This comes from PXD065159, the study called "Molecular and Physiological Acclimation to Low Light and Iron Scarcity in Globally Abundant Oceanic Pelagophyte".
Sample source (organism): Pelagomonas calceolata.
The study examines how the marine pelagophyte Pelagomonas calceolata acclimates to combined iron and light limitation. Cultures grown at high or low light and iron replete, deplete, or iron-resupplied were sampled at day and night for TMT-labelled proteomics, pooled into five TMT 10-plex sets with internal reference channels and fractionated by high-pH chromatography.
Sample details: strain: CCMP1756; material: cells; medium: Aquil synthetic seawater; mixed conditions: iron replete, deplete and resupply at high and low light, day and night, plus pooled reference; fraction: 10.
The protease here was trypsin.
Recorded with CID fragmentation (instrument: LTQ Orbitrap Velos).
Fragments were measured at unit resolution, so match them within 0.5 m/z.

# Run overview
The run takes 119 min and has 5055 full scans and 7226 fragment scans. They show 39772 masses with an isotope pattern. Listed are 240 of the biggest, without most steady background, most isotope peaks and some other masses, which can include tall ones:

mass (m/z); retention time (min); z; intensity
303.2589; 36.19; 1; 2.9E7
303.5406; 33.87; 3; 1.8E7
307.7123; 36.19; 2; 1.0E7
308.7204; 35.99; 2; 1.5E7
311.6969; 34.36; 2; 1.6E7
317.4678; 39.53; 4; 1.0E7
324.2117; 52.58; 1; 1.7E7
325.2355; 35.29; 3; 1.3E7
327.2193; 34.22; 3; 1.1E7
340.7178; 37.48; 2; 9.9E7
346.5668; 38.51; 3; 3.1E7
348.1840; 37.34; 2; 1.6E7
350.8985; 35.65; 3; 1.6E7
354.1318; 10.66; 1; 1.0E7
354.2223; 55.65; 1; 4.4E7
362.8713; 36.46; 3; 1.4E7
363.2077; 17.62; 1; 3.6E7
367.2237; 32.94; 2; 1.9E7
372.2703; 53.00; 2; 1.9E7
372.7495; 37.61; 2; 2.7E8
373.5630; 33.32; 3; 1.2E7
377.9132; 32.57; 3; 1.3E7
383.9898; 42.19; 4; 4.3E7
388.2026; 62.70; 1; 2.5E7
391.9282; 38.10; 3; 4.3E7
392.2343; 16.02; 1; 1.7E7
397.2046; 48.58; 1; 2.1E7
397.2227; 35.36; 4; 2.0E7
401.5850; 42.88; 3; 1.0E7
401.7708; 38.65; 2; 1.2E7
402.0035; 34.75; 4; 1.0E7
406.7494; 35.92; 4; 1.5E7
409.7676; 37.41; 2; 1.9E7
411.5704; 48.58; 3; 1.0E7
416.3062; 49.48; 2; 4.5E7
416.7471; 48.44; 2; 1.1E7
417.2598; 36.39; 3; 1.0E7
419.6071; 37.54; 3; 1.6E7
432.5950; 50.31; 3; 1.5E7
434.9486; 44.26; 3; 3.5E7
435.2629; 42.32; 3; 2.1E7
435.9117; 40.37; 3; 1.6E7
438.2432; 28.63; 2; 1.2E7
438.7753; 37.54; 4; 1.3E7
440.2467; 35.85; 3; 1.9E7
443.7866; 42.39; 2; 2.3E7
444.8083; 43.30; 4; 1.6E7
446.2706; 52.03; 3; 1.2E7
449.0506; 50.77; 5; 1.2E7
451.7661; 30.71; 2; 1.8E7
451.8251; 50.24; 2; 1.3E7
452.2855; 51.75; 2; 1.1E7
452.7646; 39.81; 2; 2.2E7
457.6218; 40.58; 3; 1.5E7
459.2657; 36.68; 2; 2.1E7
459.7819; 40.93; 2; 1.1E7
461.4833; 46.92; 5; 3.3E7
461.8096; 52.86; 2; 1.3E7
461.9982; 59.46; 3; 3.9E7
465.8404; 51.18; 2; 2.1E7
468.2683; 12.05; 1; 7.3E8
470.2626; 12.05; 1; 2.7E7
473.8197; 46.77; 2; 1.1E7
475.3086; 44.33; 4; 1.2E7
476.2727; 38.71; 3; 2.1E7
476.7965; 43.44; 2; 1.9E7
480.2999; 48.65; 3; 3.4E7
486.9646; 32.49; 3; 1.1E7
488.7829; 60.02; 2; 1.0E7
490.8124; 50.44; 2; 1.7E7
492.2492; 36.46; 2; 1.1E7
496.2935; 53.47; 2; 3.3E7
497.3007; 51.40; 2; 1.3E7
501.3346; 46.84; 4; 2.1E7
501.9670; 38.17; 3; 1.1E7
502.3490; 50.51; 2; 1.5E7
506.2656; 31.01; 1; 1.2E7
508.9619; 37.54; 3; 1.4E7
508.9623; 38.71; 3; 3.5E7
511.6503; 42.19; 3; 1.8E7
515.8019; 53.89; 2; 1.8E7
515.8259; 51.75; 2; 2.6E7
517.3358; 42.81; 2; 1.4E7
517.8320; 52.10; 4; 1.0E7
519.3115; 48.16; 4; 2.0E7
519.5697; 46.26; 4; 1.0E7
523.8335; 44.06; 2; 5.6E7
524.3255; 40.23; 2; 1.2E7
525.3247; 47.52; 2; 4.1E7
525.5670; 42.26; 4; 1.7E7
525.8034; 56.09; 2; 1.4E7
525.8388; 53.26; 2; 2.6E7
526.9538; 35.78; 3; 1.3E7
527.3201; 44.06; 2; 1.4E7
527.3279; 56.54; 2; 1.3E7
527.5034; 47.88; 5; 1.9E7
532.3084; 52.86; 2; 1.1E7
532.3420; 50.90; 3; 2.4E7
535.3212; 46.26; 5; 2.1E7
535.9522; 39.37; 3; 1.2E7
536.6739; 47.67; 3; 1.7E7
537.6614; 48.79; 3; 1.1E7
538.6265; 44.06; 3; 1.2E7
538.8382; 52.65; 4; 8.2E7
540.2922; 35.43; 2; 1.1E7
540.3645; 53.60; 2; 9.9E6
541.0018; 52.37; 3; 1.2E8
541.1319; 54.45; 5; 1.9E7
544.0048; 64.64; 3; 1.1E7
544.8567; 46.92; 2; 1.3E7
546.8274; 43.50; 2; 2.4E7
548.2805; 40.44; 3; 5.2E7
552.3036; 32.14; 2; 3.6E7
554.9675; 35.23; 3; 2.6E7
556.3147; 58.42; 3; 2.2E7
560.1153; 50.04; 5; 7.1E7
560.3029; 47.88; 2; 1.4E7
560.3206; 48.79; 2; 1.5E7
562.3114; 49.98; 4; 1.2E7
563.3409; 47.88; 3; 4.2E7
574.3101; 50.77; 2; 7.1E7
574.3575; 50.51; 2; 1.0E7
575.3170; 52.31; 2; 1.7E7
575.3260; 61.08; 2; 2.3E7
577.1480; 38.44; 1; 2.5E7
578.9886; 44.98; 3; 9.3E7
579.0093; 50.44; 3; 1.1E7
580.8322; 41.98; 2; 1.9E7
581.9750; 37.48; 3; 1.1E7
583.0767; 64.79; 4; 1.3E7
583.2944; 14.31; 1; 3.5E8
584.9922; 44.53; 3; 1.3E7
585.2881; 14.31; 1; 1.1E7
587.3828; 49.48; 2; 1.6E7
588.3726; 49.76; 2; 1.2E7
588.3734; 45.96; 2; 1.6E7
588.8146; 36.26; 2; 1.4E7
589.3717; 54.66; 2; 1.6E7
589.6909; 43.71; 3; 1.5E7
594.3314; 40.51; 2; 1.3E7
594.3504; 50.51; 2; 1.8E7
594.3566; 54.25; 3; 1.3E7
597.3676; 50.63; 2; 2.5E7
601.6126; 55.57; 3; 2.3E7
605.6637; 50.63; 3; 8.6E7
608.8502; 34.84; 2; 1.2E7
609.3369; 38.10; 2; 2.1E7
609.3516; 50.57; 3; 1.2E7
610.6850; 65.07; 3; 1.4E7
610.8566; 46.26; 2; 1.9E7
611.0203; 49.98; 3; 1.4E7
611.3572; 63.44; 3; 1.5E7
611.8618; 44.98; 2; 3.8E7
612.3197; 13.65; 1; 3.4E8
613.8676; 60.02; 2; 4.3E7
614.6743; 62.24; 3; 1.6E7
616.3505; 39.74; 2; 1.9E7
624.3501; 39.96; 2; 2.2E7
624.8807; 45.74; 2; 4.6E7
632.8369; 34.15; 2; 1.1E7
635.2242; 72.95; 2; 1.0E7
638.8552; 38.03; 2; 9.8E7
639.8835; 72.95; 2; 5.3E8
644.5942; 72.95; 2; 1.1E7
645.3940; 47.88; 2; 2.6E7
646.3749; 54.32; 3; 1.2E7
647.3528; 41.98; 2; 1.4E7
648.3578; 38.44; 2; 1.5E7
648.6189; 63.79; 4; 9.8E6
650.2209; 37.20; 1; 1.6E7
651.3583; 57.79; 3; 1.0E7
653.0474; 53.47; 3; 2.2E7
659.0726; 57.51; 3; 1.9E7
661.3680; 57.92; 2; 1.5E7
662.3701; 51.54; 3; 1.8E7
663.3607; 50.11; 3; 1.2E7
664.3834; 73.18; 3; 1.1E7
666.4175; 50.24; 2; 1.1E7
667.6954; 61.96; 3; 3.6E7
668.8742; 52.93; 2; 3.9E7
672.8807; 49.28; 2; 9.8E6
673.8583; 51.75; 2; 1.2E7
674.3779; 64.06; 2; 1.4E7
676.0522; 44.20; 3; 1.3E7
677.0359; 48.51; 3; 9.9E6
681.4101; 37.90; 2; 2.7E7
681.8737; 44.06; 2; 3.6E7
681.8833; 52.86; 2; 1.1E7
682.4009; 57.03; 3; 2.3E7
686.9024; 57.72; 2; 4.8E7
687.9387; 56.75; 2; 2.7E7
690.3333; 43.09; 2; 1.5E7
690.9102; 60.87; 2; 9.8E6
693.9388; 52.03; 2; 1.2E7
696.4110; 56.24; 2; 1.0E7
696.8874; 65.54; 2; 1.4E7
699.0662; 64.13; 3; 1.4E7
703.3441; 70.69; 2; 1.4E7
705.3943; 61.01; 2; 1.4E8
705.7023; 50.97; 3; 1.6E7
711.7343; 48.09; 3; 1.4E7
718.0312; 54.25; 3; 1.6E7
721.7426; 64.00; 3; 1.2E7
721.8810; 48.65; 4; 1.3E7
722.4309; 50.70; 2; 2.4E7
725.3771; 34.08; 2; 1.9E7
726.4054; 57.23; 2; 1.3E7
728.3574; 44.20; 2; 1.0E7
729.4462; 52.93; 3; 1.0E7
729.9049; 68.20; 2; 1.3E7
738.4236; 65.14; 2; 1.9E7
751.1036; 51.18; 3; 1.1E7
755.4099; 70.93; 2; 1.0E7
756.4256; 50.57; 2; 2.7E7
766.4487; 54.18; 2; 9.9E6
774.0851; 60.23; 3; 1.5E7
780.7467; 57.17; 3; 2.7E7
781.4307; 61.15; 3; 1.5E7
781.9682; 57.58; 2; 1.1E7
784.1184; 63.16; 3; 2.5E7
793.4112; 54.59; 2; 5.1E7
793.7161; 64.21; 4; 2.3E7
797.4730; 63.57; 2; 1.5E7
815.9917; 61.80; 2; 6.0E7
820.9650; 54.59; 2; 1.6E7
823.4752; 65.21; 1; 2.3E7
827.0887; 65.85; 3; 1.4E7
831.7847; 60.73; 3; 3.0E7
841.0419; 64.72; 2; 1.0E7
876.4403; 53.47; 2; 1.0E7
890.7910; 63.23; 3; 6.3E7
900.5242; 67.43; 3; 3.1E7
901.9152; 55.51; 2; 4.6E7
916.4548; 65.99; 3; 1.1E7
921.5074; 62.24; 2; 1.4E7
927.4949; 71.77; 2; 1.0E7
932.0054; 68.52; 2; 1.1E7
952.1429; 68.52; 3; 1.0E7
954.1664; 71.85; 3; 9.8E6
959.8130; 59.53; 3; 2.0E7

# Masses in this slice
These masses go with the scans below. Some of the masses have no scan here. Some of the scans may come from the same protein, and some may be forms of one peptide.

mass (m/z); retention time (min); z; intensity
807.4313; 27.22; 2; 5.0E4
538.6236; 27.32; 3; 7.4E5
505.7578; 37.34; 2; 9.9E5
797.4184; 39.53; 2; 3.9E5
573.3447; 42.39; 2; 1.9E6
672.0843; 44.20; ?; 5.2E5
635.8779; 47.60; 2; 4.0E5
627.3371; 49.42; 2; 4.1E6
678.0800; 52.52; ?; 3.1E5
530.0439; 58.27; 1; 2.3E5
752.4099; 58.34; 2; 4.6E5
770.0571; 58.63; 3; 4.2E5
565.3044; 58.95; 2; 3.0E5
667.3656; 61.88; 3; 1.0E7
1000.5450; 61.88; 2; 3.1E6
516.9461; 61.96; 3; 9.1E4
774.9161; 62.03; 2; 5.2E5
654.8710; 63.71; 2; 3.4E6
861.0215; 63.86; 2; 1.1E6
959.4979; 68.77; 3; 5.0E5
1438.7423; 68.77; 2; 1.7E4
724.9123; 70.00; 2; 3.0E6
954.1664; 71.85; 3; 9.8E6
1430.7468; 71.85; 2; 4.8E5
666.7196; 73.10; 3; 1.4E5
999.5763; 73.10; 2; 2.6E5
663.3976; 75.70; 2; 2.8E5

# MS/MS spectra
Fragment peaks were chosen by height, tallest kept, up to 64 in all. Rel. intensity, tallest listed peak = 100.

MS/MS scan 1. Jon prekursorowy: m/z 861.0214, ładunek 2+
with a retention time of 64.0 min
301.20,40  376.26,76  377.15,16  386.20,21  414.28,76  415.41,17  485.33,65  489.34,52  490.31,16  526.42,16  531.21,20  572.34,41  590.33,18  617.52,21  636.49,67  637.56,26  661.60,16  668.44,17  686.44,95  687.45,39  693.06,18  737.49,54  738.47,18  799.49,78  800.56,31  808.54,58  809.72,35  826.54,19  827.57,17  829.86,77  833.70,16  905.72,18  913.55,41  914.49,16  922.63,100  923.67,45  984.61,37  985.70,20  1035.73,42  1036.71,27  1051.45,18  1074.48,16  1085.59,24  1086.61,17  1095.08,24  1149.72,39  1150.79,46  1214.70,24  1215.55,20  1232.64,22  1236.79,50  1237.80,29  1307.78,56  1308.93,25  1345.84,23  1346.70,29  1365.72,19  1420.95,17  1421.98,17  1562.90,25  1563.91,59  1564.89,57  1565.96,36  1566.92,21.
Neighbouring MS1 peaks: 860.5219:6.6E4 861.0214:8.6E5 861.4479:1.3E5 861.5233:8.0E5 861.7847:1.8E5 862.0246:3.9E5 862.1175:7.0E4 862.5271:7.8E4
Assigned peaks: 301.20 [b1], 376.26 [y1], 377.15 [y1 isotope], 386.20 [a2], 414.28 [b2], 415.41 [b2 isotope], 485.33 [b3], 489.34 [y2], 490.31 [y2 isotope], 572.34 [b4], 636.49 [y3], 637.56 [y3 isotope], 668.44 [b5-H2O], 686.44 [b5], 687.45 [b5 isotope], 737.49 [y4], 738.47 [y4 isotope], 799.49 [b6], 800.56 [b6 isotope], 808.54 [y5], 809.72 [y5 isotope], 913.55 [b7], 914.49 [b7 isotope], 922.63 [y6], 923.67 [y6 isotope], 984.61 [b8], 985.70 [b8 isotope], 1035.73 [y7], 1036.71 [y7 isotope], 1085.59 [b9], 1086.61 [b9 isotope], 1149.72 [y8], 1214.70 [b10-H2O], 1215.55 [b10-H2O isotope], 1232.64 [b10], 1236.79 [y9], 1237.80 [y9 isotope], 1307.78 [y10], 1308.93 [y10 isotope], 1345.84 [b11], 1420.95 [y11], 1421.98 [y11 isotope]
Assignment: (+229.16)-ALASNINATFLK(+229.16)
Confidence in the match: 99%
Protein: AAA+ ATPase domain-containing protein (PECAL_5P16790, A0A8J2SXL4)

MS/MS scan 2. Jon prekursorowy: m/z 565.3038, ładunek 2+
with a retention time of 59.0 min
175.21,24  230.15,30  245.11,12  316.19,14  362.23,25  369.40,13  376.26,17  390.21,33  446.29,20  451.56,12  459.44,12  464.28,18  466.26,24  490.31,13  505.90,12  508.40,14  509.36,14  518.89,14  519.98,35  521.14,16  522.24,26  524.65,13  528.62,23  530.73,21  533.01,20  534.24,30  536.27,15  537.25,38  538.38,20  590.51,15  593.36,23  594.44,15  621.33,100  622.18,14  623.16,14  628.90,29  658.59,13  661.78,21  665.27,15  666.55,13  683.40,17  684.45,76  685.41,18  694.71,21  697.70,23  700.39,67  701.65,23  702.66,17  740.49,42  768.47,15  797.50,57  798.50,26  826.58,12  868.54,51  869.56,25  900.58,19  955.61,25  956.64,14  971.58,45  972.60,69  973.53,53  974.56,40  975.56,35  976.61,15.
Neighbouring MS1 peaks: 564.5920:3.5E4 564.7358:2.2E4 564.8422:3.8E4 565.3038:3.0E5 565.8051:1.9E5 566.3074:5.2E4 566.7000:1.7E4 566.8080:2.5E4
Assigned peaks: 175.21 [y1], 316.19 [y3-NH3], 362.23 [a1], 390.21 [b1], 446.29 [y4], 509.36 [a2], 537.25 [b2], 593.36 [y5], 684.45 [b3], 685.41 [b3 isotope], 740.49 [y6], 797.50 [b4], 798.50 [b4 isotope], 868.54 [b5], 869.56 [b5 isotope], 955.61 [b6], 956.64 [b6 isotope]
Assignment: (+229.16)-C(+57.02)FFLASR
Confidence in the match: 99%
Protein: RING-type E3 ubiquitin transferase (PECAL_1P09230, A0A8J2WT95)

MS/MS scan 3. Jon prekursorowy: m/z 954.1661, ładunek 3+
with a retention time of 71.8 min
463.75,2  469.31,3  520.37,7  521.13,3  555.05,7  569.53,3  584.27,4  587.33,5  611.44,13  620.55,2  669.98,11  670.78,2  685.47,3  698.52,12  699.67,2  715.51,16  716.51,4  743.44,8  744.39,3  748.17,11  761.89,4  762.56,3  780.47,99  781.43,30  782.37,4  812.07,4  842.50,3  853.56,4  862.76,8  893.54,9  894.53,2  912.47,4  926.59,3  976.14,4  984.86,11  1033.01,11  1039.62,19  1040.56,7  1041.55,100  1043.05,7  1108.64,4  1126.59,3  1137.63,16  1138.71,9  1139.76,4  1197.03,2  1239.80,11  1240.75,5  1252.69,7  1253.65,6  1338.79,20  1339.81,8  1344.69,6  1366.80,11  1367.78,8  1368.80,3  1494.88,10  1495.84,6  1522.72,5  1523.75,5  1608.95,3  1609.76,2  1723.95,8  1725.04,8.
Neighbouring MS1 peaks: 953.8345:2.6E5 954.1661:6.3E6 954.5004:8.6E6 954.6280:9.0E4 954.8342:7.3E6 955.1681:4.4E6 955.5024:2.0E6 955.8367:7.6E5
Assigned peaks: 469.31 [y3], 569.53 [y9 2+], 584.27 [y4], 669.98 [b11 2+], 698.52 [b12 2+ or b5-NH3], 715.51 [b5], 716.51 [b5 isotope], 748.17 [b13 2+], 761.89 [y13 2+], 780.47 [y6], 781.43 [y6 isotope], 853.56 [b15-H2O 2+], 862.76 [b15 2+], 893.54 [y7], 894.53 [y7 isotope], 926.59 [b7], 984.86 [b17 2+], 1039.62 [b8], 1041.55 [b18 2+], 1108.64 [b9-H2O], 1126.59 [b9], 1137.63 [y9], 1138.71 [y9 isotope], 1239.80 [b10], 1240.75 [b10 isotope], 1252.69 [y10], 1253.65 [y10 isotope], 1338.79 [b11], 1339.81 [b11 isotope], 1366.80 [y11], 1367.78 [y11 isotope], 1494.88 [b13], 1495.84 [b13 isotope], 1522.72 [y13], 1523.75 [y13 isotope], 1608.95 [b14], 1609.76 [b14 isotope], 1723.95 [b15], 1725.04 [b15 isotope]
Assignment: (+229.16)-AAQTNPNISIVGVNDPFIPVDYMR
Confidence in the match: 99%
Protein: glyceraldehyde-3-phosphate dehydrogenase (phosphorylating) (PECAL_3P12750, A0A8J2WJN6)

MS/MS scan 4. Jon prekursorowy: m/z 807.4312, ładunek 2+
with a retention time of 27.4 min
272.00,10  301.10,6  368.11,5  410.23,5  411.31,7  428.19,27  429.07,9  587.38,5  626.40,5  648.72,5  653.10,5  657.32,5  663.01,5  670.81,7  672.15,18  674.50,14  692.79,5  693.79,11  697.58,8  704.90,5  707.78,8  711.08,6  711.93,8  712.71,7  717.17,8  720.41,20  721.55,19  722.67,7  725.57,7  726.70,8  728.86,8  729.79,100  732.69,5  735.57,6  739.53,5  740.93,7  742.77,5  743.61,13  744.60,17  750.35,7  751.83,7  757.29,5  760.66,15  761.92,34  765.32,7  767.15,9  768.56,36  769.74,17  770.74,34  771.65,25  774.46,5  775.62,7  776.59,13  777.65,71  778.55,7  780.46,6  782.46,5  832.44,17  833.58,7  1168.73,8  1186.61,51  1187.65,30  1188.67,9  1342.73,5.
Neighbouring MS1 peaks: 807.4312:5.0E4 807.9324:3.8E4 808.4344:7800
Assigned peaks: 272.00 [y2], 301.10 [b1], 410.23 [y3-H2O], 428.19 [y3], 587.38 [b4], 672.15 [b12 2+], 674.50 [b5], 720.41 [b13 2+], 765.32 [y7-NH3], 782.46 [y7], 832.44 [b7], 833.58 [b7 isotope], 1186.61 [b11], 1187.65 [b11 isotope], 1342.73 [b12]
Assignment: (+229.16)-AQTGSSAPAADRPR
Confidence in the match: 99%
Protein: Casein kinase I (PECAL_4P00170, A0A8J2SU31)

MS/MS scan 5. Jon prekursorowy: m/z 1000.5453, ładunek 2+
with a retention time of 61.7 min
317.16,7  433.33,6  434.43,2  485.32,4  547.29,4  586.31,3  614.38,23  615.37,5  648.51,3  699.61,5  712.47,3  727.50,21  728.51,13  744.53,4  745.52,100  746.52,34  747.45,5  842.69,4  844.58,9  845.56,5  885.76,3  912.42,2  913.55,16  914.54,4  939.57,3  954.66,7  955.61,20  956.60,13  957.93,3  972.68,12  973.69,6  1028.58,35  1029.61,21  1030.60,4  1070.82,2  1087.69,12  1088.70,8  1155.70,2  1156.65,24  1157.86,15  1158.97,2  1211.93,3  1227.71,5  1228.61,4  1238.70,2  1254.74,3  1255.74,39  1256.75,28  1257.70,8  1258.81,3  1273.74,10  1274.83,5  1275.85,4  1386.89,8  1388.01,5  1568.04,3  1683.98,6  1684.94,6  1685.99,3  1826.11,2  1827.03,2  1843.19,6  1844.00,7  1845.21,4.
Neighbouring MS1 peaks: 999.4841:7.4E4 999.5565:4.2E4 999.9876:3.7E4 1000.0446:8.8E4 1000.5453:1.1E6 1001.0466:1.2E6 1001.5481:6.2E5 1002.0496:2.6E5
Assigned peaks: 317.16 [b1], 433.33 [y2], 434.43 [y2 isotope], 485.32 [b3], 547.29 [y3], 586.31 [a4], 614.38 [b4], 615.37 [b4 isotope], 648.51 [y4], 699.61 [a5], 727.50 [b5], 745.52 [y5], 746.52 [y5 isotope], 842.69 [y13 2+], 844.58 [y6], 845.56 [y6 isotope], 913.55 [b6], 914.54 [b6 isotope], 954.66 [y7-H2O], 955.61 [y7-NH3], 956.60 [y7-NH3 isotope], 972.68 [y7], 973.69 [y7 isotope], 1028.58 [b7], 1029.61 [b7 isotope], 1087.69 [y8], 1088.70 [y8 isotope], 1156.65 [b8], 1227.71 [a9], 1238.70 [b9-NH3], 1255.74 [b9], 1273.74 [y9], 1274.83 [y9 isotope], 1386.89 [y10], 1388.01 [y10 isotope], 1683.98 [y13], 1684.94 [y13 isotope]
Assignment: (+229.16)-SPAELWDQVPTNGK(+229.16)
Confidence in the match: 99%
Protein: Plastid light harvesting protein (PECAL_2P08930, A0A8J2WUK1)

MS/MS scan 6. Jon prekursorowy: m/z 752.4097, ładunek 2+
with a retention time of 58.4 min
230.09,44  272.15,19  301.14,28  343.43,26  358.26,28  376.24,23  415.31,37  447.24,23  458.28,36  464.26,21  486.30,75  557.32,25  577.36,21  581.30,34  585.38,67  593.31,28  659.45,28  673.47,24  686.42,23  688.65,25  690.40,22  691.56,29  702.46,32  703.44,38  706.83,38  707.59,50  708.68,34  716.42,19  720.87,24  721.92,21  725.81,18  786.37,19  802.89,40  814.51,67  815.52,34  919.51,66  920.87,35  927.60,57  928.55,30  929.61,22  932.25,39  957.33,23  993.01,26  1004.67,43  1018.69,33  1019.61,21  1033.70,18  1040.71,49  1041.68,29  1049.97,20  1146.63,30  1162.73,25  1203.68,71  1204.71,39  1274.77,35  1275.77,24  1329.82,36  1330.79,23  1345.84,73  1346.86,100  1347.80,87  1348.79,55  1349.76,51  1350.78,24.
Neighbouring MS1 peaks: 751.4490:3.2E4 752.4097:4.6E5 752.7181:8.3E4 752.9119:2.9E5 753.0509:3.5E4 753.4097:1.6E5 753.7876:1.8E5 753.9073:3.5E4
Assigned peaks: 301.14 [b1], 358.26 [b2], 415.31 [b3], 447.24 [y3-NH3], 464.26 [y3], 486.30 [b4], 557.32 [a5], 577.36 [y4], 585.38 [b5], 593.31 [y11-H2O 2+], 673.47 [y5-NH3], 686.42 [b6], 690.40 [y5], 814.51 [b7], 815.52 [b7 isotope], 919.51 [y7], 927.60 [b8], 928.55 [b8 isotope], 1018.69 [y8], 1019.61 [y8 isotope], 1040.71 [b9], 1041.68 [b9 isotope], 1146.63 [y10], 1203.68 [y11], 1204.71 [y11 isotope], 1329.82 [b11], 1330.79 [b11 isotope]
Assignment: (+229.16)-AGGAVTQLLC(+57.02)ER
Confidence in the match: 99%
Protein: ANK_REP_REGION domain-containing protein (PCAL00307_LOCUS22071, A0A7S4EDX7)

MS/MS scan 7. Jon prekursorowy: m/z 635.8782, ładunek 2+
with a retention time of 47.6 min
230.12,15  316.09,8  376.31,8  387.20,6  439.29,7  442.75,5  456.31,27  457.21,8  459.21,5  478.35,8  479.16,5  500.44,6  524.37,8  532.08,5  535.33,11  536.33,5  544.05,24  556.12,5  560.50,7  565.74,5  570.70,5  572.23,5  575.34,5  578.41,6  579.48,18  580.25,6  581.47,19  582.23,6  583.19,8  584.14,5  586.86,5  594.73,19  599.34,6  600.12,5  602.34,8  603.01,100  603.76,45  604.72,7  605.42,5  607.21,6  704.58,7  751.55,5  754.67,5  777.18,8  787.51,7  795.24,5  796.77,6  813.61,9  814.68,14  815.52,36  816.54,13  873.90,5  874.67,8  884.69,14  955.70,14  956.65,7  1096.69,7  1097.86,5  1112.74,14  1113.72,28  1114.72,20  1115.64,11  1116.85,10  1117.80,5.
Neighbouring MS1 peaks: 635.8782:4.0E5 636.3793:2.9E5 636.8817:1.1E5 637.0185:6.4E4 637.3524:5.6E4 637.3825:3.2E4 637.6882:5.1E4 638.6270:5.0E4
Assigned peaks: 316.09 [b3], 387.20 [b4], 439.29 [y4-NH3], 456.31 [y4], 457.21 [y4 isotope], 478.35 [y7 2+], 544.05 [y8 2+], 579.48 [y9 2+], 787.51 [a6], 813.61 [y5], 815.52 [b6], 816.54 [b6 isotope], 884.69 [y6], 955.70 [y7], 956.65 [y7 isotope], 1096.69 [b9], 1097.86 [b9 isotope]
Assignment: (+42.01)-AAMAAK(+229.16)PLAR
Confidence in the match: 99%
Protein: NADP-dependent oxidoreductase domain-containing protein (PECAL_3P12730, A0A8J2SFT5)

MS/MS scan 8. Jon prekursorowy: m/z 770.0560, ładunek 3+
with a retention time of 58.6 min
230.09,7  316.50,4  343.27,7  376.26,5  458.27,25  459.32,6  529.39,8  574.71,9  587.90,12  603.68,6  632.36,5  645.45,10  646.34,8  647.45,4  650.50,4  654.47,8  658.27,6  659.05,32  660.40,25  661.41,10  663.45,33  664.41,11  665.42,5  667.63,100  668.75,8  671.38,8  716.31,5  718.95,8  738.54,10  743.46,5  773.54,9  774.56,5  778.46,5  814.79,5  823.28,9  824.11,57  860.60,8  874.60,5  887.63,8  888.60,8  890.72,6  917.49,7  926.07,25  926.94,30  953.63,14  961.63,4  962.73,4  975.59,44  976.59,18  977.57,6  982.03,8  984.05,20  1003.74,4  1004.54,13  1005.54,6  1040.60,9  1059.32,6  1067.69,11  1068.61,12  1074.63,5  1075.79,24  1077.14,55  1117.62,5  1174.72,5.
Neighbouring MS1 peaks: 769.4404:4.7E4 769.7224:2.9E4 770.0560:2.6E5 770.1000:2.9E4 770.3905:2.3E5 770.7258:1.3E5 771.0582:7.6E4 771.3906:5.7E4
Assigned peaks: 343.27 [b1], 458.27 [b2], 459.32 [b2 isotope], 529.39 [b3], 587.90 [b9 2+], 603.68 [y10 2+], 645.45 [y5-H2O], 660.40 [b4], 661.41 [b4 isotope], 663.45 [y5], 664.41 [y5 isotope], 667.63 [y11 2+], 773.54 [b5], 774.56 [b5 isotope], 778.46 [y6], 860.60 [b6], 887.63 [b14 2+], 890.72 [y15 2+], 926.07 [y16 2+], 975.59 [b7], 976.59 [b7 isotope], 1004.54 [y8-NH3], 1005.54 [y8-NH3 isotope], 1067.69 [b17 2+], 1117.62 [y9-NH3], 1174.72 [b9]
Assignment: (+229.16)-LDAMLSDQAISRDQMTQR
Confidence in the match: 99%
Protein: Uncharacterized protein (PECAL_4P06960, A0A8J2WYG4)

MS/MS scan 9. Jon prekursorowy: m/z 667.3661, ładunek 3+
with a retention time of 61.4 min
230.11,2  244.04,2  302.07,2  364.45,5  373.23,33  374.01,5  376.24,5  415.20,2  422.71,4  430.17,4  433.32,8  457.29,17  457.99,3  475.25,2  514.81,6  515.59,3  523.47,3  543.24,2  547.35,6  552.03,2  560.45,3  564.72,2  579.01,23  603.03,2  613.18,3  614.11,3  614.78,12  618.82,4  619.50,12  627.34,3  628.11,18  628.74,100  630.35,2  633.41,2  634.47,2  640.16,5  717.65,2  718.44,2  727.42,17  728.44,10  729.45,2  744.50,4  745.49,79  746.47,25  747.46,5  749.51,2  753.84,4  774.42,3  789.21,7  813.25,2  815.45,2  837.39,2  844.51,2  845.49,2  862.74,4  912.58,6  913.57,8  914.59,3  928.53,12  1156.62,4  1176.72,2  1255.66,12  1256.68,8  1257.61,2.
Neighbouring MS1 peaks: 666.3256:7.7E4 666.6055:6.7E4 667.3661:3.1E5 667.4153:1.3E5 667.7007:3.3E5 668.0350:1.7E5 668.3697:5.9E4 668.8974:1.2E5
Same neutral mass as scan 5, in a different charge state and at about the same time. Shared peaks include scan 5's b6, b8, b9, y2, y3, y5 and y6.
Assigned peaks: 373.23 [y5 2+], 376.24 [y1], 433.32 [y2], 457.29 [a3], 514.81 [b7 2+], 547.35 [y3], 579.01 [b8 2+], 619.50 [b9-H2O 2+], 628.74 [b9 2+], 630.35 [y4-H2O], 718.44 [b11-H2O 2+], 727.42 [b5 or b11 2+], 745.49 [y5], 746.47 [y5 isotope], 844.51 [y6], 913.57 [b6], 914.59 [b6 isotope], 1156.62 [b8], 1255.66 [b9], 1256.68 [b9 isotope]
Assignment: (+229.16)-SPAELWDQVPTNGK(+229.16)
Confidence in the match: 99%
Protein: Plastid light harvesting protein (PECAL_2P08930, A0A8J2WUK1)

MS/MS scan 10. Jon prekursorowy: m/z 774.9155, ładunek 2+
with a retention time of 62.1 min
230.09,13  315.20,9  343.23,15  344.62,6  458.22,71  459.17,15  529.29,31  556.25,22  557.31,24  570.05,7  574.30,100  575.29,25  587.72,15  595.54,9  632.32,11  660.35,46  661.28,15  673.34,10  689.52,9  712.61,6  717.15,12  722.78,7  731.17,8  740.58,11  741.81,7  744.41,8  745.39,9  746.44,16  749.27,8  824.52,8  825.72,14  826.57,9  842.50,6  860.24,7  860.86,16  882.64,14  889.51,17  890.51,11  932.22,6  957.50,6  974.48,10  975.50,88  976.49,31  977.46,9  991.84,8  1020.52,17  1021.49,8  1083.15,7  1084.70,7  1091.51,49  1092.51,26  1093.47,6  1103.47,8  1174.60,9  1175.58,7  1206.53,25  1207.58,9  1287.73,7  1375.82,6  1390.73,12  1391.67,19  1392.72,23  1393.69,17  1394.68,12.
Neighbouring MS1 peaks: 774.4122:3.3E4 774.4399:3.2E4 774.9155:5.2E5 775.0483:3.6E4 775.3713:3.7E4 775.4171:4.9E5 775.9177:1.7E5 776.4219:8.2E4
Relative to scan 8, this peptide measures about 759.33 Da lighter. The peaks in common include scan 8's b1, b2, b3, b4, b7 and b9.
Assigned peaks: 315.20 [a1], 343.23 [b1], 458.22 [b2], 459.17 [b2 isotope], 529.29 [b3], 556.25 [y5-H2O], 557.31 [y5-NH3], 574.30 [y5], 575.29 [y5 isotope], 632.32 [a4], 660.35 [b4], 661.28 [b4 isotope], 745.39 [a5], 842.50 [b6-H2O], 889.51 [y8], 890.51 [y8 isotope], 957.50 [b7-H2O], 975.50 [b7], 976.49 [b7 isotope], 1020.52 [y9], 1021.49 [y9 isotope], 1091.51 [y10], 1092.51 [y10 isotope], 1103.47 [b8], 1174.60 [b9], 1175.58 [b9 isotope], 1206.53 [y11], 1207.58 [y11 isotope], 1287.73 [b10]
Assignment: (+229.16)-LDAMLSDQAISR
Confidence in the match: 99%
Protein: Uncharacterized protein (PECAL_4P06960, A0A8J2WYG4)

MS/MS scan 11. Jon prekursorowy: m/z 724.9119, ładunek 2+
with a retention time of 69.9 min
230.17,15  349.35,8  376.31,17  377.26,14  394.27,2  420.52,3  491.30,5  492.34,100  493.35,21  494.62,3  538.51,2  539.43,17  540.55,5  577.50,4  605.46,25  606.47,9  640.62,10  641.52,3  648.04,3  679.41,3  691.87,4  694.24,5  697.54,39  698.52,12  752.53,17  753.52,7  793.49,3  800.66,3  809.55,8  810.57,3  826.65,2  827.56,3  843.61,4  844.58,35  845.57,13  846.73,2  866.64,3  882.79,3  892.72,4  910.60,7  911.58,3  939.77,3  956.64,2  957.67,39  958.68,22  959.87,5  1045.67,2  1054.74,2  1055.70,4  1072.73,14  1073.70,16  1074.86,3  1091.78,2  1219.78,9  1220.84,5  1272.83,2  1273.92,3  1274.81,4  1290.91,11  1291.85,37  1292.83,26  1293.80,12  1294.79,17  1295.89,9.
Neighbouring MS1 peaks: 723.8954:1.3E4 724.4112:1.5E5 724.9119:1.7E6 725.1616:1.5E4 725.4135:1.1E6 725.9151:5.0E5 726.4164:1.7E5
Assigned peaks: 376.31 [y1], 492.34 [b2], 493.35 [b2 isotope], 539.43 [y2], 540.55 [y2 isotope], 577.50 [a3], 605.46 [b3], 606.47 [b3 isotope], 640.62 [y3], 641.52 [y3 isotope], 679.41 [y4-H2O], 697.54 [y4], 698.52 [y4 isotope], 752.53 [b4], 753.52 [b4 isotope], 809.55 [b5], 810.57 [b5 isotope], 826.65 [y5-H2O], 827.56 [y5-NH3], 844.58 [y5], 845.57 [y5 isotope], 892.72 [b6-H2O], 910.60 [b6], 911.58 [b6 isotope], 939.77 [y6-H2O], 957.67 [y6], 958.68 [y6 isotope], 1045.67 [a7], 1054.74 [y7-H2O], 1072.73 [y7], 1073.70 [b7], 1074.86 [b7 isotope]
Assignment: (+229.16)-FDLFGTYK(+229.16)
Confidence in the match: 99%
Protein: Uncharacterized protein (PCAL00307_LOCUS13453, A0A7S3ZYG8)

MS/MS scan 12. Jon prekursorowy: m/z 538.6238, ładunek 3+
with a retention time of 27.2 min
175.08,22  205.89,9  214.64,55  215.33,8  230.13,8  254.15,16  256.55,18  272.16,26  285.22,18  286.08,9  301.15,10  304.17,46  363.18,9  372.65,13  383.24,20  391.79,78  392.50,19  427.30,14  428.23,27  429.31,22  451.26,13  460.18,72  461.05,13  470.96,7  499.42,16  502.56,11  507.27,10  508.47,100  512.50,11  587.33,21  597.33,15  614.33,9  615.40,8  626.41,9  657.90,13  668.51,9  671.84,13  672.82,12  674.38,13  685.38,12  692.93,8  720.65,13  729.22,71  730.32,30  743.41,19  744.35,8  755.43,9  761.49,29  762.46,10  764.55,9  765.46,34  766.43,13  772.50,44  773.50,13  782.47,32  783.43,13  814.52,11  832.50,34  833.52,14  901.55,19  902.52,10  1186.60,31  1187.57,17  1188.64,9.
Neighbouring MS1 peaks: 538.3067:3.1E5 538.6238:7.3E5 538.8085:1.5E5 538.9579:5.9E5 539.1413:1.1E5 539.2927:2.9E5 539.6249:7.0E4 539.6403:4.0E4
The same neutral mass as scan 4, at another charge and at about the same time. Recurring here: scan 4's b5, b7, b11, b12 2+, b13 2+, y2, y3 and y7.
Assigned peaks: 175.08 [y1], 214.64 [y3 2+], 254.15 [y2-H2O], 272.16 [y2], 301.15 [b1], 391.79 [y7 2+], 427.30 [y8 2+], 428.23 [y3], 470.96 [y9 2+], 587.33 [b4], 597.33 [y5-NH3], 614.33 [y5], 671.84 [b12 2+], 674.38 [b5], 685.38 [y6], 720.65 [b13 2+], 743.41 [b6-H2O], 761.49 [b6], 762.46 [b6 isotope], 782.47 [y7], 783.43 [y7 isotope], 832.50 [b7], 833.52 [b7 isotope], 1186.60 [b11], 1187.57 [b11 isotope]
Assignment: (+229.16)-AQTGSSAPAADRPR
Confidence in the match: 99%
Protein: Casein kinase I (PECAL_4P00170, A0A8J2SU31)

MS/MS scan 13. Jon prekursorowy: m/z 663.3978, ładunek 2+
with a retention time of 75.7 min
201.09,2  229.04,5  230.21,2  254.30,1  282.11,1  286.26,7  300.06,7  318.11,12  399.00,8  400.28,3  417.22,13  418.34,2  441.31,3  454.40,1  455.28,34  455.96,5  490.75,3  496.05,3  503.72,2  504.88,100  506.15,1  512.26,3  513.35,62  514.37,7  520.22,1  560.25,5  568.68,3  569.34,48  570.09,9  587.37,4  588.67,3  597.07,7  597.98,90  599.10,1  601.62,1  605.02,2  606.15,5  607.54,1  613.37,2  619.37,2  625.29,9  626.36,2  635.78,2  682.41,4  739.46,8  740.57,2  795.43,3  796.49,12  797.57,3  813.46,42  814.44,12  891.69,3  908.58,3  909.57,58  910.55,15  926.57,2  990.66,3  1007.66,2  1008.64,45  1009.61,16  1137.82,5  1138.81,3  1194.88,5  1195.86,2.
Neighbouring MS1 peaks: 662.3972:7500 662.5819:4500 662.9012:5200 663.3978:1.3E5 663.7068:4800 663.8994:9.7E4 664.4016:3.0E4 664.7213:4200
Assigned peaks: 300.06 [y3-H2O], 318.11 [y3], 400.28 [b2], 417.22 [y4], 418.34 [y4 isotope], 512.26 [y5-H2O], 513.35 [b3], 514.37 [b3 isotope], 587.37 [y6], 739.46 [b5], 740.57 [b5 isotope], 795.43 [y8-H2O], 796.49 [b6], 797.57 [b6 isotope], 813.46 [y8], 814.44 [y8 isotope], 891.69 [b7-H2O], 908.58 [y9-H2O], 909.57 [b7], 910.55 [b7 isotope], 990.66 [b8-H2O], 1008.64 [b8], 1009.61 [b8 isotope], 1137.82 [b9], 1138.81 [b9 isotope]
Assignment: (+229.16)-GLLPEGLVEGL
Confidence in the match: 99%
Protein: NADP-dependent oxidoreductase domain-containing protein (PECAL_3P12730, A0A8J2SFT5)

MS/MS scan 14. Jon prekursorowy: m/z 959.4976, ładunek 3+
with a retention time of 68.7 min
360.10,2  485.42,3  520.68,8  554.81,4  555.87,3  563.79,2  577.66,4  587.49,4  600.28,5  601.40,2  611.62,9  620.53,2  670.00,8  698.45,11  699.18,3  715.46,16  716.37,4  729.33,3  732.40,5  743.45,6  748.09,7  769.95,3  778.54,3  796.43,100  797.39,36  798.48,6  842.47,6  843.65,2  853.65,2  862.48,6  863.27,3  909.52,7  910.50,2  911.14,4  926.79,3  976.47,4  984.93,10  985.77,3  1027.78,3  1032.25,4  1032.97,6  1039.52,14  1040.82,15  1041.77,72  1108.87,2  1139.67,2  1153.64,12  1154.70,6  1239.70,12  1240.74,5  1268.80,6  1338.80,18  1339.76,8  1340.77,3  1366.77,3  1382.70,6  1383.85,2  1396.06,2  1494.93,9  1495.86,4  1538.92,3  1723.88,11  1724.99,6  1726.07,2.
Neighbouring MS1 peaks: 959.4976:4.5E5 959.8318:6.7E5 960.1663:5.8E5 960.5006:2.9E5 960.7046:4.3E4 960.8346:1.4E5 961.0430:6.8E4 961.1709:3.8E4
Compared with scan 3, this peptide measures about 15.99 Da heavier. The peaks in common include scan 3's b10, b11, b11 2+, b13, b13 2+, b15, b15 2+ and b17 2+. Moved by the same mass: that scan's y3 to 485.42, y4 to 600.28, y6 to 796.43, y9 to 1153.64, y10 to 1268.80.
Assigned peaks: 485.42 [y3], 600.28 [y4], 670.00 [b11 2+], 698.45 [b12 2+ or b5-NH3], 715.46 [b5], 716.37 [b5 isotope], 732.40 [y12-H2O 2+], 748.09 [b13 2+], 769.95 [y13 2+], 796.43 [y6], 797.39 [y6 isotope], 862.48 [b15 2+], 984.93 [b17 2+], 1032.25 [b18-H2O 2+], 1039.52 [y8-NH3 or b8], 1153.64 [y9], 1154.70 [y9 isotope], 1239.70 [b10], 1240.74 [b10 isotope], 1268.80 [y10], 1338.80 [b11], 1339.76 [b11 isotope], 1382.70 [y11], 1383.85 [y11 isotope], 1494.93 [b13], 1495.86 [b13 isotope], 1538.92 [y13], 1723.88 [b15], 1724.99 [b15 isotope]
Assignment: (+229.16)-AAQTNPNISIVGVNDPFIPVDYM(+15.99)R
Confidence in the match: 99%
Protein: glyceraldehyde-3-phosphate dehydrogenase (phosphorylating) (PECAL_3P12750, A0A8J2WJN6)

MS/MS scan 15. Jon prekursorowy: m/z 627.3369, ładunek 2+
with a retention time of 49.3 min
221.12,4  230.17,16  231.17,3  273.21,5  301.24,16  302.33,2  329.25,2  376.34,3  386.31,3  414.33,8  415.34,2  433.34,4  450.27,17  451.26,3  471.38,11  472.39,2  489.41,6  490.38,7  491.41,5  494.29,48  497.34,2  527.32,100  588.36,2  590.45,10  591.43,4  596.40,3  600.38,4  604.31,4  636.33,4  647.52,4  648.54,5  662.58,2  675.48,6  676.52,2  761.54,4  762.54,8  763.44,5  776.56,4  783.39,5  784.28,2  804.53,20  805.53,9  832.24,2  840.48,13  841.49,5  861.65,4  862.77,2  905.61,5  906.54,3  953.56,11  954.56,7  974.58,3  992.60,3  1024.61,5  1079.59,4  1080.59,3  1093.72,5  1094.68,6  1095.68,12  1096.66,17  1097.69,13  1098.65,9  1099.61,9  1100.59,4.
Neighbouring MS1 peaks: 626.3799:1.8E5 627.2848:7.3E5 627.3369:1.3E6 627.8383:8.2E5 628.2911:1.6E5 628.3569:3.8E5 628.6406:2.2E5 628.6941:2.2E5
Assigned peaks: 273.21 [a1], 301.24 [b1], 386.31 [a2], 414.33 [b2], 415.34 [b2 isotope], 433.34 [y4-NH3], 450.27 [y4], 451.26 [y4 isotope], 471.38 [b3], 472.39 [b3 isotope], 590.45 [a4], 600.38 [b4-H2O], 636.33 [y6], 647.52 [a5], 675.48 [b5], 676.52 [b5 isotope], 776.56 [a6], 783.39 [y7], 784.28 [y7 isotope], 804.53 [b6], 805.53 [b6 isotope], 840.48 [y8], 841.49 [y8 isotope], 905.61 [b7], 906.54 [b7 isotope], 953.56 [y9], 954.56 [y9 isotope], 974.58 [b8-H2O], 992.60 [b8], 1079.59 [b9], 1080.59 [b9 isotope]
Assignment: (+229.16)-ALGFGETSSR
Confidence in the match: 99%
Protein: Bile acid:sodium symporter (PECAL_1P31140, A0A8J2WYC5)

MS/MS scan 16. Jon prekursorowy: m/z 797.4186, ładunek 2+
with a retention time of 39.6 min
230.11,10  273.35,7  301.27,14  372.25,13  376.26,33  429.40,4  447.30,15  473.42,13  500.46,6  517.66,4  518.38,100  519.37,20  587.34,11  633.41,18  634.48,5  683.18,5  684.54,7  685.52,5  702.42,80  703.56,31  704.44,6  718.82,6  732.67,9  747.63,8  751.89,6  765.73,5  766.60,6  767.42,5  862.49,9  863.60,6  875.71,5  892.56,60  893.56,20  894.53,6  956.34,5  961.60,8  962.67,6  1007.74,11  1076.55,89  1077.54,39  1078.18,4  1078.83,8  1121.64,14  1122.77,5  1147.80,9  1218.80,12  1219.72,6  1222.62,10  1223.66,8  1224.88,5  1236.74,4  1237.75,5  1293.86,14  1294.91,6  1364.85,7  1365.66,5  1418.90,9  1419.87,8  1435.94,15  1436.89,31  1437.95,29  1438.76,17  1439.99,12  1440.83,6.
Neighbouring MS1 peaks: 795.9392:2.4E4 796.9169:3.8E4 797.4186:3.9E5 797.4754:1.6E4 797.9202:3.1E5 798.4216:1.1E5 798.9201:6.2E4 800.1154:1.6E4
Assigned peaks: 273.35 [a1], 301.27 [b1], 372.25 [b2], 376.26 [y1], 429.40 [y2-H2O], 447.30 [y2], 473.42 [b3], 500.46 [y3-H2O], 518.38 [y3], 519.37 [y3 isotope], 587.34 [b4], 633.41 [y4], 634.48 [y4 isotope], 684.54 [b5-H2O], 702.42 [b5], 703.56 [b5 isotope], 732.67 [y5], 862.49 [b6], 892.56 [y6], 893.56 [y6 isotope], 961.60 [b7], 1007.74 [y7], 1076.55 [b8], 1077.54 [b8 isotope], 1121.64 [y8], 1122.77 [y8 isotope], 1222.62 [y9], 1223.66 [y9 isotope], 1293.86 [y10], 1294.91 [y10 isotope]
Assignment: (+229.16)-AATNDC(+57.02)VDAAK(+229.16)
Confidence in the match: 99%
Protein: ANK_REP_REGION domain-containing protein (PCAL00307_LOCUS22071, A0A7S4EDX7)

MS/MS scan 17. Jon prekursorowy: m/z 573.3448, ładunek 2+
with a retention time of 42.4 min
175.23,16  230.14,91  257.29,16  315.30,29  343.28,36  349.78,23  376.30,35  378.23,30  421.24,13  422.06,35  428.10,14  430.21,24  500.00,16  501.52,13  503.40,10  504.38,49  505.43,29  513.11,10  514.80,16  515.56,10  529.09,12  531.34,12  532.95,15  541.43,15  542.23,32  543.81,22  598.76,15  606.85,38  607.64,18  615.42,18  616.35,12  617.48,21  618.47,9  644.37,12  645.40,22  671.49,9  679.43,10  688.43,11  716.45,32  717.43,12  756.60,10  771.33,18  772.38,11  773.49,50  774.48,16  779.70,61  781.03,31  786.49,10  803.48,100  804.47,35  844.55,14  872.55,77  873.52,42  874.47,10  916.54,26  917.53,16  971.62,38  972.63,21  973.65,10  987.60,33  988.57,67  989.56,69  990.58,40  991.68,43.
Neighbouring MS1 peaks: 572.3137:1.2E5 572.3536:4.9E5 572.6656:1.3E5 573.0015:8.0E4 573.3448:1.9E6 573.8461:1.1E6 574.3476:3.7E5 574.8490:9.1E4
Assigned peaks: 175.23 [y1], 257.29 [y2-NH3 or y5-H2O 2+], 315.30 [a1], 343.28 [b1], 430.21 [b2 or y4], 531.34 [y5], 615.42 [b4], 645.40 [y6], 688.43 [a5], 716.45 [y7], 717.43 [y7 isotope], 773.49 [b6], 774.48 [b6 isotope], 786.49 [y8-NH3], 803.48 [y8], 804.47 [y8 isotope], 844.55 [a7], 872.55 [b7], 873.52 [b7 isotope], 971.62 [b8], 972.63 [b8 isotope]
Assignment: (+229.16)-ISANTGVVR
Confidence in the match: 99%
Protein: Uncharacterized protein (PECAL_3P15060, A0A8J2WWR2)

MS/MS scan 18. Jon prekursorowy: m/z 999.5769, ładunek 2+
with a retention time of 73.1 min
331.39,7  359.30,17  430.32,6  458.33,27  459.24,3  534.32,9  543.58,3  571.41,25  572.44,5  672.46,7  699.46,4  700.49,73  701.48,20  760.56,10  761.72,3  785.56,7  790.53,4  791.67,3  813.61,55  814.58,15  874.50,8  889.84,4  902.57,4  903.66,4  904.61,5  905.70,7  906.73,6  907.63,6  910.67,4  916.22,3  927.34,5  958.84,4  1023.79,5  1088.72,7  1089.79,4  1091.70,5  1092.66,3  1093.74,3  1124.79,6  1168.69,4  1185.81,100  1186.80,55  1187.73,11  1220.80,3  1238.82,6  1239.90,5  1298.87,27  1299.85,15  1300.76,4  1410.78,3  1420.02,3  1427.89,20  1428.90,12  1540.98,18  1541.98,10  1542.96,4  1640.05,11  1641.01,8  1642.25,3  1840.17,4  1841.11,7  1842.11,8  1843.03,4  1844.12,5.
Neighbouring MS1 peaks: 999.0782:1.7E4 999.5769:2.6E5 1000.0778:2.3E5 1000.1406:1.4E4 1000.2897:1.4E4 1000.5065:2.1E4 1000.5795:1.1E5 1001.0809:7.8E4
Assigned peaks: 331.39 [a1], 359.30 [b1], 430.32 [a2], 458.33 [b2], 459.24 [b2 isotope], 534.32 [y4], 543.58 [a3], 571.41 [b3], 572.44 [b3 isotope], 672.46 [a4], 700.49 [b4], 701.48 [b4 isotope], 760.56 [y6], 761.72 [y6 isotope], 785.56 [a5], 813.61 [b5], 814.58 [b5 isotope], 874.50 [y7], 910.67 [b6], 1023.79 [b7], 1088.72 [y9], 1089.79 [y9 isotope], 1124.79 [b8], 1168.69 [y10-NH3], 1185.81 [y10], 1186.80 [y10 isotope], 1220.80 [b9-H2O], 1238.82 [b9], 1239.90 [b9 isotope], 1298.87 [y11], 1299.85 [y11 isotope], 1410.78 [y12-NH3], 1427.89 [y12], 1428.90 [y12 isotope], 1540.98 [y13], 1541.98 [y13 isotope], 1640.05 [y14], 1641.01 [y14 isotope]
Assignment: (+229.16)-EVIELPLTNPELFVR
Confidence in the match: 99%
Protein: AAA+ ATPase domain-containing protein (PECAL_5P16790, A0A8J2SXL4)

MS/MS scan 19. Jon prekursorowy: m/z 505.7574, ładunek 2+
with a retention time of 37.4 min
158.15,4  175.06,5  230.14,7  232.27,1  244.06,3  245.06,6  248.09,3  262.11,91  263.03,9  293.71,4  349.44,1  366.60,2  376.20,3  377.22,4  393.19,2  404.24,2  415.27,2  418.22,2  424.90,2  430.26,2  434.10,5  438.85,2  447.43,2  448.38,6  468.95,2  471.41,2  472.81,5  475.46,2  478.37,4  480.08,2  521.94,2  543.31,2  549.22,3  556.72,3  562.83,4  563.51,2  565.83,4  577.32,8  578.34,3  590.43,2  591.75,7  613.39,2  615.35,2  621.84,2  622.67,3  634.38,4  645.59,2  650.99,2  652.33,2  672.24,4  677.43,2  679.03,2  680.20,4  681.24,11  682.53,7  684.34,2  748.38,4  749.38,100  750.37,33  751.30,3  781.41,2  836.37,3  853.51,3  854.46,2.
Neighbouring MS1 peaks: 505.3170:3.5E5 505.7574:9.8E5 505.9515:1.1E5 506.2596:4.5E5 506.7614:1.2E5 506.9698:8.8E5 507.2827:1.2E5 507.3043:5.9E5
Assigned peaks: 158.15 [y1-NH3], 175.06 [y1], 244.06 [y2-H2O], 262.11 [y2], 434.10 [y4], 448.38 [b2], 577.32 [b3], 578.34 [b3 isotope], 634.38 [b4], 749.38 [b5], 750.37 [b5 isotope], 836.37 [b6]
Assignment: (+229.16)-FAEGDSR
Confidence in the match: 98%
Protein: AAA+ ATPase domain-containing protein (PECAL_5P16790, A0A8J2SXL4)

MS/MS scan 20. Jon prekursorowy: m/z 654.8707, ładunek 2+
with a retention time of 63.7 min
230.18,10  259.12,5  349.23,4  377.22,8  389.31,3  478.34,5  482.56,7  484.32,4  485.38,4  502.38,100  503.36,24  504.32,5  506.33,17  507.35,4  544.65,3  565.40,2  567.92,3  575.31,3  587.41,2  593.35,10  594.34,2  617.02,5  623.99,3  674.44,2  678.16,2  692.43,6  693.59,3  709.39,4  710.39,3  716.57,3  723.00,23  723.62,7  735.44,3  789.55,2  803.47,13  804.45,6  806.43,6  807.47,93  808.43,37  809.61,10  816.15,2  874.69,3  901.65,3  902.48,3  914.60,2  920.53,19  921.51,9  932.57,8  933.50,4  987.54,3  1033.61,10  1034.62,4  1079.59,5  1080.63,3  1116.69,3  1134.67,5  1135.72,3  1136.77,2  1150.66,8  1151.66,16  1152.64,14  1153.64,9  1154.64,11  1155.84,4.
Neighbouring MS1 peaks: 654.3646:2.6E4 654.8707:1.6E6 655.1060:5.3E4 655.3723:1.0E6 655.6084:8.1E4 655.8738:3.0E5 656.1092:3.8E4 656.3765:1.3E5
Assigned peaks: 259.12 [y2-NH3], 349.23 [a1], 377.22 [b1], 389.31 [y3], 478.34 [a2], 484.32 [y4-H2O], 502.38 [y4], 503.36 [y4 isotope], 506.33 [b2], 507.35 [b2 isotope], 565.40 [a3], 575.31 [b3-H2O], 593.35 [b3], 594.34 [b3 isotope], 674.44 [b4-H2O], 692.43 [b4], 693.59 [b4 isotope], 716.57 [y6], 803.47 [y7], 804.45 [y7 isotope], 807.47 [b5], 808.43 [b5 isotope], 914.60 [y8-H2O], 920.53 [b6], 921.51 [b6 isotope], 932.57 [y8], 933.50 [y8 isotope], 1033.61 [b7], 1034.62 [b7 isotope], 1116.69 [b8-H2O], 1134.67 [b8], 1135.72 [b8 isotope]
Assignment: (+229.16)-FESVDLLTR
Confidence in the match: 99%
Protein: Bile acid:sodium symporter (PECAL_1P31140, A0A8J2WYC5)

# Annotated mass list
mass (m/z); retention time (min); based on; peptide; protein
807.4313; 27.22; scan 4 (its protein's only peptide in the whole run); (+229.16)-AQTGSSAPAADRPR; Casein kinase I (A0A8J2SU31) (rests on one peptide)
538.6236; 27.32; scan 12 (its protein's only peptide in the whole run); (+229.16)-AQTGSSAPAADRPR; Casein kinase I (A0A8J2SU31) (rests on one peptide)
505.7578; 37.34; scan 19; (+229.16)-FAEGDSR; AAA+ ATPase domain-containing protein (A0A8J2SXL4)
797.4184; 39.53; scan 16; (+229.16)-AATNDC(+57.02)VDAAK(+229.16); ANK_REP_REGION domain-containing protein (A0A7S4EDX7)
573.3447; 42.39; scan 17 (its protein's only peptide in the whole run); (+229.16)-ISANTGVVR; Uncharacterized protein (A0A8J2WWR2) (rests on one peptide)
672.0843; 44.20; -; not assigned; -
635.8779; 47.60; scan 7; (+42.01)-AAMAAK(+229.16)PLAR; NADP-dependent oxidoreductase domain-containing protein (A0A8J2SFT5)
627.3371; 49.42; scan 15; (+229.16)-ALGFGETSSR; Bile acid:sodium symporter (A0A8J2WYC5)
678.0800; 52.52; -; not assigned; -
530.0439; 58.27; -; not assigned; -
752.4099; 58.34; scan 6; (+229.16)-AGGAVTQLLC(+57.02)ER; ANK_REP_REGION domain-containing protein (A0A7S4EDX7)
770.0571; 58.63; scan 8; (+229.16)-LDAMLSDQAISRDQMTQR; Uncharacterized protein (A0A8J2WYG4)
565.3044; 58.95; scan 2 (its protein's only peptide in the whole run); (+229.16)-C(+57.02)FFLASR; RING-type E3 ubiquitin transferase (A0A8J2WT95) (rests on one peptide)
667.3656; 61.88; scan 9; (+229.16)-SPAELWDQVPTNGK(+229.16); Plastid light harvesting protein (A0A8J2WUK1)
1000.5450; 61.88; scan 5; (+229.16)-SPAELWDQVPTNGK(+229.16); Plastid light harvesting protein (A0A8J2WUK1)
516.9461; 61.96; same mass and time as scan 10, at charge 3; (+229.16)-LDAMLSDQAISR; Uncharacterized protein (A0A8J2WYG4)
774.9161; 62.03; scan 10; (+229.16)-LDAMLSDQAISR; Uncharacterized protein (A0A8J2WYG4)
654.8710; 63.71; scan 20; (+229.16)-FESVDLLTR; Bile acid:sodium symporter (A0A8J2WYC5)
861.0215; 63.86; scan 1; (+229.16)-ALASNINATFLK(+229.16); AAA+ ATPase domain-containing protein (A0A8J2SXL4)
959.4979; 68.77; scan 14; (+229.16)-AAQTNPNISIVGVNDPFIPVDYM(+15.99)R; glyceraldehyde-3-phosphate dehydrogenase (phosphorylating) (A0A8J2WJN6)
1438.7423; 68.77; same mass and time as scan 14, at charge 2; (+229.16)-AAQTNPNISIVGVNDPFIPVDYM(+15.99)R; glyceraldehyde-3-phosphate dehydrogenase (phosphorylating) (A0A8J2WJN6)
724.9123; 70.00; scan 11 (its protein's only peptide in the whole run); (+229.16)-FDLFGTYK(+229.16); Uncharacterized protein (A0A7S3ZYG8) (rests on one peptide)
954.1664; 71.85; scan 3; (+229.16)-AAQTNPNISIVGVNDPFIPVDYMR; glyceraldehyde-3-phosphate dehydrogenase (phosphorylating) (A0A8J2WJN6)
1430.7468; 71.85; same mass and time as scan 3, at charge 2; (+229.16)-AAQTNPNISIVGVNDPFIPVDYMR; glyceraldehyde-3-phosphate dehydrogenase (phosphorylating) (A0A8J2WJN6)
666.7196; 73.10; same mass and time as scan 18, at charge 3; (+229.16)-EVIELPLTNPELFVR; AAA+ ATPase domain-containing protein (A0A8J2SXL4)
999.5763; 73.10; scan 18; (+229.16)-EVIELPLTNPELFVR; AAA+ ATPase domain-containing protein (A0A8J2SXL4)
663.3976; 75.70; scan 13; (+229.16)-GLLPEGLVEGL; NADP-dependent oxidoreductase domain-containing protein (A0A8J2SFT5)

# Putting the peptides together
- Scans 1, 18 and 19: 3 peptides of AAA+ ATPase domain-containing protein (PECAL_5P16790, A0A8J2SXL4). These scans cover residues 412-418, 636-650 and 675-686 of its 878 residues.
- Scans 6 and 16: 2 peptides of ANK_REP_REGION domain-containing protein (PCAL00307_LOCUS22071, A0A7S4EDX7). These scans cover residues 222-233 and 251-261 of its 308 residues.
- Scans 7 and 13: 2 peptides of NADP-dependent oxidoreductase domain-containing protein (PECAL_3P12730, A0A8J2SFT5). These scans cover residues 2-11 and 341-351 of its 351 residues.
- Scans 8 and 10: 2 peptides of Uncharacterized protein (PECAL_4P06960, A0A8J2WYG4). These scans cover residues 146-163 of its 469 residues.
- Scans 15 and 20: 2 peptides of Bile acid:sodium symporter (PECAL_1P31140, A0A8J2WYC5). These scans cover residues 322-331 and 398-406 of its 415 residues.